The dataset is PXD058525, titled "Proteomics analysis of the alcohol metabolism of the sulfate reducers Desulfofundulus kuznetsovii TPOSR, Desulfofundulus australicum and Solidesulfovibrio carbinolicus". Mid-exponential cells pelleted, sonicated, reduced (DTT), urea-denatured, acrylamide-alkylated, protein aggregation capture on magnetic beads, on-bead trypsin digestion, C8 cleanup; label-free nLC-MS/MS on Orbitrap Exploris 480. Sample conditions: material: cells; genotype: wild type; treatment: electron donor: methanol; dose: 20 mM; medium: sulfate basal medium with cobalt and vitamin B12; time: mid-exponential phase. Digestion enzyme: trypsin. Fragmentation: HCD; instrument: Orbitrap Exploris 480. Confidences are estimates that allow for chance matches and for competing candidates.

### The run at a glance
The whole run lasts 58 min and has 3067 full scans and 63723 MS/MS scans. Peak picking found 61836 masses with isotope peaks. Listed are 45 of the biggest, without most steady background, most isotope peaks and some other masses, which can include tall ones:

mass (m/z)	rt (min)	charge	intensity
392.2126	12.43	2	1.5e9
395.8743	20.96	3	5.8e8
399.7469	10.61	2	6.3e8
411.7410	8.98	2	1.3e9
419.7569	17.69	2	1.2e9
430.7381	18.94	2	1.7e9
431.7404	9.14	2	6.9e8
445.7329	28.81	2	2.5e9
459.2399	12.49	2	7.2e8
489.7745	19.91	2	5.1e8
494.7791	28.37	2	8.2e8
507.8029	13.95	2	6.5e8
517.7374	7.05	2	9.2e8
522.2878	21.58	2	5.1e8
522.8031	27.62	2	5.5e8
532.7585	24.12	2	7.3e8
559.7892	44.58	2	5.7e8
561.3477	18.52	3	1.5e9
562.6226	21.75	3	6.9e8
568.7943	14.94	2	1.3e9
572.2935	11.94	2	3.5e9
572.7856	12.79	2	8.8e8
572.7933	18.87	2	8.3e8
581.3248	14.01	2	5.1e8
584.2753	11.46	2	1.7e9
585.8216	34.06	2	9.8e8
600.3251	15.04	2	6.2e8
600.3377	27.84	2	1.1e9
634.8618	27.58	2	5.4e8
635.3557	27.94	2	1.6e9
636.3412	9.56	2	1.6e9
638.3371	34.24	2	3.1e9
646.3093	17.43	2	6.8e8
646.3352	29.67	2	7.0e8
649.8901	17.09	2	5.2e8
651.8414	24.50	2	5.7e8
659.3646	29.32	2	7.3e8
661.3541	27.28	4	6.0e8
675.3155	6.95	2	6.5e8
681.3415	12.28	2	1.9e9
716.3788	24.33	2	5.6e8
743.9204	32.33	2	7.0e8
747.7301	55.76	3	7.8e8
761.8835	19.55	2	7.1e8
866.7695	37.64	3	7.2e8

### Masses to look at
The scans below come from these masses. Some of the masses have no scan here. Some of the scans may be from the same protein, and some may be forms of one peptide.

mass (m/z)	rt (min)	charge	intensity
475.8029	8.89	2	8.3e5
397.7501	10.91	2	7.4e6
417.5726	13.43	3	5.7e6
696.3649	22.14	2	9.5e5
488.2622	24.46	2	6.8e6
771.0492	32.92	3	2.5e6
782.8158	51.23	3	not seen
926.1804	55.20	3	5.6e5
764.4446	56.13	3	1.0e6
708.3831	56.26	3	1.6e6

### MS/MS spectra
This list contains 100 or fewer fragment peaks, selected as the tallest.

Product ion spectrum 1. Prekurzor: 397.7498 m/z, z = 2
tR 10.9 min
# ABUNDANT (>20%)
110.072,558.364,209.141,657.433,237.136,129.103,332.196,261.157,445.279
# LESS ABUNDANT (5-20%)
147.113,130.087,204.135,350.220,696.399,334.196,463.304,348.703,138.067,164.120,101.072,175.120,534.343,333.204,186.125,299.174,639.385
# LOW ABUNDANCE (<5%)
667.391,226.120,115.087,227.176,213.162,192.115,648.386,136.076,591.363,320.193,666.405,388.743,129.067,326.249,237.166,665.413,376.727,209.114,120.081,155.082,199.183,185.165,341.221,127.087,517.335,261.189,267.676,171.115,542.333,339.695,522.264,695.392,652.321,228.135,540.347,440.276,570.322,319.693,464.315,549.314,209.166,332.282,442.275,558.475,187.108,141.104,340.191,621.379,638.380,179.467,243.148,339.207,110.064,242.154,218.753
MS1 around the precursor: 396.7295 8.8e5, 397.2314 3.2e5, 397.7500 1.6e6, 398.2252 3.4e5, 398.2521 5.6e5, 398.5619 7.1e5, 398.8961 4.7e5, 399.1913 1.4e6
ID: HVLLAGGK [0.99]
Protein: Octaprenyl-diphosphate synthase (C3Y92_04065, A0A4P6HYN6, Solidesulfovibrio carbinolicus)
Assigned peaks: {"internal AG-28": 101.07, "imm H": 110.07, "internal AG": 129.07, "y1-18": 129.10, "y1-17": 130.09, "y1": 147.11, "internal VL-28": 185.17, "y2-18": 186.13, "y2-17": 187.11, "internal LL-28": 199.18, "y2": 204.14, "a2": 209.14, "internal VL": 213.16, "internal LL": 227.18, "b2": 237.14, "internal LAG": 242.15, "y3-18": 243.15, "y3": 261.16, "b5(2+)": 267.68, "internal LAGG": 299.17, "y4": 332.20, "b3": 350.22, "p-18(2+)": 388.74, "y5": 445.28, "b4": 463.30, "b5": 534.34, "y6": 558.36, "b6": 591.36, "b7": 648.39, "y7": 657.43}

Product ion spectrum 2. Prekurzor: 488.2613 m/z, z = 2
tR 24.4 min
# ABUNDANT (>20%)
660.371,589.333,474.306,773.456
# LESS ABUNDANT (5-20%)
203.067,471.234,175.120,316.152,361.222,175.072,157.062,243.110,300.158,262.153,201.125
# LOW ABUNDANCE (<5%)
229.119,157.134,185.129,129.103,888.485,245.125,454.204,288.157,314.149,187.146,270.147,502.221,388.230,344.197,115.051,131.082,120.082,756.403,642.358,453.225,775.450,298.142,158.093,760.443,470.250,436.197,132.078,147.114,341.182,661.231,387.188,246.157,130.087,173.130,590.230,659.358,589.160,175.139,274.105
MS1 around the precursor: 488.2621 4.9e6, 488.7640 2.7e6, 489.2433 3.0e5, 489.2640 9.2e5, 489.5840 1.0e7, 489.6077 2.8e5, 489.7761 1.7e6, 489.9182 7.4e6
ID: SDIADIVSR [0.99]
Protein: Octaprenyl-diphosphate synthase (C3Y92_04065, A0A4P6HYN6, Solidesulfovibrio carbinolicus)
Assigned peaks: {"internal IA-28": 157.13, "y1-17": 158.09, "a2": 175.07, "y1": 175.12, "internal IA": 185.13, "internal DI-28": 201.13, "b2": 203.07, "internal DI": 229.12, "y2-17": 245.13, "y2": 262.15, "a3": 288.16, "b3-18": 298.14, "internal DIA": 300.16, "b3": 316.15, "y3-17": 344.20, "y3": 361.22, "b4": 387.19, "y4": 474.31, "b5": 502.22, "y5": 589.33, "y6-18": 642.36, "y6": 660.37, "y7": 773.46, "y8": 888.49}

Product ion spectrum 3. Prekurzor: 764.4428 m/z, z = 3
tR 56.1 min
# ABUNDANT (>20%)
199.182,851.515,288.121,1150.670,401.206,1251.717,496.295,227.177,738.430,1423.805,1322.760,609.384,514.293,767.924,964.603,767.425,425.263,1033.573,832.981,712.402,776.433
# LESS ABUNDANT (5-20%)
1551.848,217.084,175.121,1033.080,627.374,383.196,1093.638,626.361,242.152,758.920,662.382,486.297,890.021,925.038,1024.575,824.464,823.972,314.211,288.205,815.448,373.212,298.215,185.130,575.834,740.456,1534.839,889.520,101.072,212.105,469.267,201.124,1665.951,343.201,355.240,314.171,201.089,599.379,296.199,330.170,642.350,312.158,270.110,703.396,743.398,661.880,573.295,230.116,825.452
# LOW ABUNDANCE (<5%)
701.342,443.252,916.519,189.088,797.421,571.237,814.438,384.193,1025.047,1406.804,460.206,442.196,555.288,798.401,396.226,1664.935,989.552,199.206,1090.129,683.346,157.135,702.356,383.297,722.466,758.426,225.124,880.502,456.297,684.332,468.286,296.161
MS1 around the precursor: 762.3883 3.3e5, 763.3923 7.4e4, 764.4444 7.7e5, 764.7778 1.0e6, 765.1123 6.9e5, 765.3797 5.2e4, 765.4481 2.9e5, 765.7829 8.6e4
ID: LLSEALLQTATGEILEIAHLR [0.99]
Protein: Octaprenyl-diphosphate synthase (C3Y92_04065, A0A4P6HYN6, Solidesulfovibrio carbinolicus)
Assigned peaks: {"imm Q": 101.07, "internal AL-28": 157.14, "y1": 175.12, "internal AL": 185.13, "internal SE-28": 189.09, "a2": 199.18, "internal EA": 201.09, "internal LS": 201.12, "internal QT-18": 212.11, "internal SE": 217.08, "b2": 227.18, "internal QT": 230.12, "internal LQ": 242.15, "internal SEA-18": 270.11, "internal SEA": 288.12, "y2": 288.21, "internal EAL-18": 296.16, "b3-18": 296.20, "internal ALL": 298.22, "internal LSE-18": 312.16, "internal EAL": 314.17, "b3": 314.21, "internal LSE": 330.17, "internal LQT": 343.20, "internal LSEA": 401.21, "y3": 425.26, "b4": 443.25, "a5": 486.30, "y4": 496.30, "b5": 514.29, "y10(2+)": 575.83, "a6": 599.38, "y5": 609.38, "y11(2+)": 626.36, "b6": 627.37, "y12(2+)": 661.88, "y13-18(2+)": 703.40, "y13(2+)": 712.40, "y6": 738.43, "b7": 740.46, "p-18(3+)": 758.43, "y14-18(2+)": 767.43, "y14-17(2+)": 767.92, "y14(2+)": 776.43, "y15-18(2+)": 823.97, "y15-17(2+)": 824.46, "y15(2+)": 832.98, "y7": 851.52, "y16-18(2+)": 880.50, "y16(2+)": 889.52, "y16(2+) iso1": 890.02, "y17-17(2+)": 916.52, "y17(2+)": 925.04, "y8": 964.60, "y18(2+)": 989.55, "y19-17(2+)": 1024.58, "y19(2+)": 1033.08, "y19(2+) iso1": 1033.57, "y9": 1093.64, "y10": 1150.67, "y11": 1251.72, "y12": 1322.76, "y13": 1423.81, "y14-17": 1534.84, "y14": 1551.85, "y15": 1664.94, "y15 iso1": 1665.95}

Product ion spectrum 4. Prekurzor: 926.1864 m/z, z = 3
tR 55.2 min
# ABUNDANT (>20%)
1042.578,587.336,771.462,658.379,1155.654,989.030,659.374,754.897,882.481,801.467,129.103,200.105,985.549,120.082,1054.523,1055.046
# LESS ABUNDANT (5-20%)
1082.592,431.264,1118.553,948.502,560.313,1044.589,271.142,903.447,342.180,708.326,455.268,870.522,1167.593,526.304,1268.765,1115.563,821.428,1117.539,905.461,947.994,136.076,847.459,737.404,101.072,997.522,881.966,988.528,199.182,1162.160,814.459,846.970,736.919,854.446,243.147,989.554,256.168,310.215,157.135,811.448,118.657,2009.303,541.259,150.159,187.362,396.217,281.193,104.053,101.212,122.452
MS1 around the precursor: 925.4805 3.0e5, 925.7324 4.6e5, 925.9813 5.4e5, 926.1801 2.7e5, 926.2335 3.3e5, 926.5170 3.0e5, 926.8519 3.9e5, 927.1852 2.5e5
ID: AQAALAKFPPSPEAELIGDVLAPMLAR [0.90]
Protein: Octaprenyl-diphosphate synthase (C3Y92_04065, A0A4P6HYN6, Solidesulfovibrio carbinolicus)
Assigned peaks: {"imm Q": 101.07, "imm M": 104.05, "imm F": 120.08, "b2": 200.11, "a3": 243.15, "internal AAL": 256.17, "b3": 271.14, "b4": 342.18, "b5": 455.27, "b6": 526.30, "y5": 587.34, "y6": 658.38, "b15(2+)": 754.90, "y7": 771.46, "b8": 801.47, "b16(2+)": 811.45, "y8": 870.52, "y17-18(2+)": 882.48, "y9": 985.55, "y19(2+)": 988.53, "y10": 1042.58, "b11": 1082.59, "y11": 1155.65, "y12": 1268.77}
Likely interfering peptide: NKLDTKLPLVADYYGAMVNISFQDVDEVEGQVK/4 at m/z 925.48, with y4 431.26, y6 659.37, y8 903.45, y10 1117.54

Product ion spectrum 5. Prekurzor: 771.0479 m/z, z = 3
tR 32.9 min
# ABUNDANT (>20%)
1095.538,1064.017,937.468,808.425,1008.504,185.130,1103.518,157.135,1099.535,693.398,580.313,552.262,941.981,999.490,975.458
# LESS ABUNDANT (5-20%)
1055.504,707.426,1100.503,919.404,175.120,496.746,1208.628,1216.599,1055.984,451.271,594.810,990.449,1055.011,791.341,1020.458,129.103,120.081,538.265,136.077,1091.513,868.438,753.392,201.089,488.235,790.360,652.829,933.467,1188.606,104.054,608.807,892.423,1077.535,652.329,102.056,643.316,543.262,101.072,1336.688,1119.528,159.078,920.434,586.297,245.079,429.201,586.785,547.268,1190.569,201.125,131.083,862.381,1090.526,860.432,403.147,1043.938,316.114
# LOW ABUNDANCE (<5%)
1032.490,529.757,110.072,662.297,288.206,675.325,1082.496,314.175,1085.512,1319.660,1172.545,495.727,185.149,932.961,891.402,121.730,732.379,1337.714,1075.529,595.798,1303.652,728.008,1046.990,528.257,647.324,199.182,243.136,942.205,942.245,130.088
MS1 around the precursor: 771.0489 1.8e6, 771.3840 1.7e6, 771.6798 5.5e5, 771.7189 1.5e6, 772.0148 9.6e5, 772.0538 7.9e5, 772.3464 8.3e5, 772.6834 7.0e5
ID: LAEDFRQDQLSAEDIEYLR [0.99]
Protein: Octaprenyl-diphosphate synthase (C3Y92_04065, A0A4P6HYN6, Solidesulfovibrio carbinolicus)
Assigned peaks: {"imm Q": 101.07, "imm E": 102.06, "imm F": 120.08, "internal SA-28": 131.08, "imm Y": 136.08, "a2": 157.14, "internal SA": 159.08, "y1": 175.12, "b2": 185.13, "internal AE": 201.09, "internal LS": 201.13, "internal IE": 243.14, "internal ED": 245.08, "y2": 288.21, "b3": 314.18, "internal AED": 316.11, "internal SAED": 403.15, "b4": 429.20, "y3": 451.27, "b8(2+)": 488.24, "internal RQDQ": 528.26, "b9-18(2+)": 543.26, "internal DFRQ": 547.27, "b9(2+)": 552.26, "y4": 580.31, "b10(2+)": 608.81, "b11-18(2+)": 643.32, "b11(2+)": 652.33, "b11(2+) iso1": 652.83, "y5": 693.40, "b6": 732.38, "y6": 808.43, "b7": 860.43, "y14(2+)": 868.44, "y7-17": 920.43, "y15-18(2+)": 932.96, "y15-17(2+)": 933.47, "y7": 937.47, "y15(2+)": 941.98, "b8": 975.46, "y16(2+)": 999.49, "y8": 1008.50, "y17-18(2+)": 1055.01, "y17-17(2+)": 1055.50, "y17(2+)": 1064.02, "a9": 1075.53, "y9-18": 1077.54, "b9-18": 1085.51, "y18-18(2+)": 1090.53, "y9": 1095.54, "y18(2+)": 1099.54, "b9": 1103.52, "a10": 1188.61, "y10": 1208.63, "b10": 1216.60, "b11": 1303.65, "y11-17": 1319.66, "y11": 1336.69}

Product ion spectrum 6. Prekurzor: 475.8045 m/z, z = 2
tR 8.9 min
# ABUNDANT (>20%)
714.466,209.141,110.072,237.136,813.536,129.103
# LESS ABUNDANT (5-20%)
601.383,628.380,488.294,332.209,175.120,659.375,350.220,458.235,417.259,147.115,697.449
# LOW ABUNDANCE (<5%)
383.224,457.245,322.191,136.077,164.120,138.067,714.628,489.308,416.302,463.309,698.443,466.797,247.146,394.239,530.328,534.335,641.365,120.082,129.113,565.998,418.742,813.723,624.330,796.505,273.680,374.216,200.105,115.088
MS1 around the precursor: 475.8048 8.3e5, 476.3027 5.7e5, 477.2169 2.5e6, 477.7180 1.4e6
Compared with scan 1, this peptide measures about 156.11 Da heavier. The peaks in common include scan 1's b2, b3 and b4. Shifted by that mass: scan 1's y3 to 417.26 (y4 here), y4 to 488.29 (y5 here), y5 to 601.38 (y6 here), y6 to 714.47 (y7 here), y7 to 813.54 (y8 here).
ID: HVLLAGGKR [0.90]
Protein: Octaprenyl-diphosphate synthase (C3Y92_04065, A0A4P6HYN6, Solidesulfovibrio carbinolicus)
Assigned peaks: {"imm H": 110.07, "imm R": 129.11, "y1": 175.12, "a2": 209.14, "b2": 237.14, "b3-18": 332.21, "b3": 350.22, "y4": 417.26, "b4": 463.31, "p-18(2+)": 466.80, "y5": 488.29, "y6": 601.38, "y7": 714.47, "y8-17": 796.51, "y8": 813.54}

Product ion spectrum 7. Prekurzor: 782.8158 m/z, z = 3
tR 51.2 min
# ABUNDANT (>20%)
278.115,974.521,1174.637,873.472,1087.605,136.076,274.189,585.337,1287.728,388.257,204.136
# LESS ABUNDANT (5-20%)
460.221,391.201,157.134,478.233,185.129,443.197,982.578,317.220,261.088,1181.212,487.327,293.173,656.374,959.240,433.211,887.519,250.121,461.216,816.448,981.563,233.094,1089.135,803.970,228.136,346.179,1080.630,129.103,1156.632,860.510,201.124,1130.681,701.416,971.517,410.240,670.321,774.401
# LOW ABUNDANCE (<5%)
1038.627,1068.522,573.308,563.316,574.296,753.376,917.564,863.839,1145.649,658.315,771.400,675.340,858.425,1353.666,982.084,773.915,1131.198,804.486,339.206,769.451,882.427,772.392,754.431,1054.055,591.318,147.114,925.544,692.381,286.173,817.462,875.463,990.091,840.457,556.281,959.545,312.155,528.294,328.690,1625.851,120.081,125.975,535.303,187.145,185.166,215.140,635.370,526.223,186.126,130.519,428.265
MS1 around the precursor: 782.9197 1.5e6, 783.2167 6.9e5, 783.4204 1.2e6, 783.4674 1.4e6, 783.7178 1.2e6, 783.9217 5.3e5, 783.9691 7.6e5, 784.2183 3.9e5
ID: no reliable match
Several fragments fit a peptide of similar m/z: YNLSLTGDDVVALGK/2 at m/z 782.92, with y1 147.11, y2 204.14, b2 278.12, y3 317.22, y4 388.26, b3 391.20, b4 478.23, y5 487.33, b5 591.32, y7 701.42, y8 816.45, y9 873.47, y10 974.52, y11 1087.61, y12 1174.64

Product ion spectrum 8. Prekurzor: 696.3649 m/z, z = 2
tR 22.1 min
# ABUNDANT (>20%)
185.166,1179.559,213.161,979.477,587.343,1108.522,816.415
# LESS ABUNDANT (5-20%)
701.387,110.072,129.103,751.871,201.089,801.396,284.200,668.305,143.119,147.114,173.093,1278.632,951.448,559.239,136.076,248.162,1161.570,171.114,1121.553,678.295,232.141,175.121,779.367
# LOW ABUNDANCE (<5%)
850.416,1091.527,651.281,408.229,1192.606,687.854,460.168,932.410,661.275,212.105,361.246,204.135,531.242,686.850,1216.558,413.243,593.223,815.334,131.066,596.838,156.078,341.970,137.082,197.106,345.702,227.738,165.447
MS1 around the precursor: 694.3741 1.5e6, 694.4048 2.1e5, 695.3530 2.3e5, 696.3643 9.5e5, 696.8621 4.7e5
ID: LVAEYDNPELTK [0.99]
Protein: Octaprenyl-diphosphate synthase (C3Y92_04065, A0A4P6HYN6, Solidesulfovibrio carbinolicus)
Assigned peaks: {"y1-18": 129.10, "imm Y": 136.08, "internal VA-28": 143.12, "y1": 147.11, "internal VA": 171.11, "internal AE-28": 173.09, "a2": 185.17, "internal AE": 201.09, "internal NP": 212.11, "b2": 213.16, "y2": 248.16, "b3": 284.20, "y3": 361.25, "b4": 413.24, "y5": 587.34, "p-17(2+)": 687.85, "y6": 701.39, "y7": 816.42, "y8": 979.48, "y9": 1108.52, "y10": 1179.56, "y11": 1278.63}

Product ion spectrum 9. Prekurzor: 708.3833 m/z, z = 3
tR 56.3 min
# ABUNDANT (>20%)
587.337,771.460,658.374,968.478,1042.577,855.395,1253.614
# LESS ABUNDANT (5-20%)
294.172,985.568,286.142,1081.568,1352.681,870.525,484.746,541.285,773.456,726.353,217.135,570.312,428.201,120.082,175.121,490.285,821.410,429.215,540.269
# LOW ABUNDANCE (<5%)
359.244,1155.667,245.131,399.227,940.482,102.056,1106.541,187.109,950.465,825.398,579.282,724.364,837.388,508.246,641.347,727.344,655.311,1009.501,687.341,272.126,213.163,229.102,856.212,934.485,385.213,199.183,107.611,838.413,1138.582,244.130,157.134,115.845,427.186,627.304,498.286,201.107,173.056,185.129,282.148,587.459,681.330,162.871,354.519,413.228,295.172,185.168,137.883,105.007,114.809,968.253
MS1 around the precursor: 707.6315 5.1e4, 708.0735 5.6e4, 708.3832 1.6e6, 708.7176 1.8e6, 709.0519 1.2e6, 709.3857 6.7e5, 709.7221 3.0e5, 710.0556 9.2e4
Compared with scan 4, the neutral mass is about 653.41 Da lighter. The peaks in common include that scan's y5, y6, y7, y8, y9, y10 and y11.
ID: FPPSPEAELIGDVLAPMLAR [0.95]
Protein: Octaprenyl-diphosphate synthase (C3Y92_04065, A0A4P6HYN6, Solidesulfovibrio carbinolicus)
Assigned peaks: {"imm E": 102.06, "imm F": 120.08, "internal LA-28": 157.13, "internal GD": 173.06, "y1": 175.12, "internal LA": 185.13, "internal VL-28": 185.17, "internal PM-28": 201.11, "internal VL": 213.16, "a2": 217.14, "internal PM": 229.10, "b2": 245.13, "internal GDV": 272.13, "internal PPS": 282.15, "internal IGD": 286.14, "y5(2+)": 294.17, "y3": 359.24, "internal IGDV": 385.21, "internal LIGD": 399.23, "internal PEAE": 427.19, "b4": 429.22, "y4": 490.29, "internal PPSPE": 508.25, "internal PEAEL": 540.27, "y5-17": 570.31, "internal PPSPEA": 579.28, "y5": 587.34, "y6-17": 641.35, "b6": 655.31, "y6": 658.37, "b7": 726.35, "y7": 771.46, "b8-18": 837.39, "b8": 855.40, "y8": 870.53, "a9": 940.48, "b9-18": 950.47, "b9": 968.48, "y9": 985.57, "y10": 1042.58, "b10": 1081.57, "b11": 1138.58, "y11": 1155.67, "b12": 1253.61, "b13": 1352.68}

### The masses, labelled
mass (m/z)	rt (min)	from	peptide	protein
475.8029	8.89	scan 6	HVLLAGGKR	Octaprenyl-diphosphate synthase (A0A4P6HYN6)
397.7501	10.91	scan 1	HVLLAGGK	Octaprenyl-diphosphate synthase (A0A4P6HYN6)
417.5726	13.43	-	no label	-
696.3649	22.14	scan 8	LVAEYDNPELTK	Octaprenyl-diphosphate synthase (A0A4P6HYN6)
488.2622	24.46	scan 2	SDIADIVSR	Octaprenyl-diphosphate synthase (A0A4P6HYN6)
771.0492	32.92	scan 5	LAEDFRQDQLSAEDIEYLR	Octaprenyl-diphosphate synthase (A0A4P6HYN6)
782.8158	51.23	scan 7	no label	-
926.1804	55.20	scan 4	AQAALAKFPPSPEAELIGDVLAPMLAR	Octaprenyl-diphosphate synthase (A0A4P6HYN6)
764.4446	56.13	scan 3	LLSEALLQTATGEILEIAHLR	Octaprenyl-diphosphate synthase (A0A4P6HYN6)
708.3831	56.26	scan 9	FPPSPEAELIGDVLAPMLAR	Octaprenyl-diphosphate synthase (A0A4P6HYN6)

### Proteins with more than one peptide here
- Scans 1, 2, 3, 4, 5, 6, 8 and 9: 8 peptides of Octaprenyl-diphosphate synthase (C3Y92_04065, A0A4P6HYN6, Solidesulfovibrio carbinolicus). These scans cover residues 2-10, 36-44, 120-152, 253-271 and 294-320 of its 322 residues.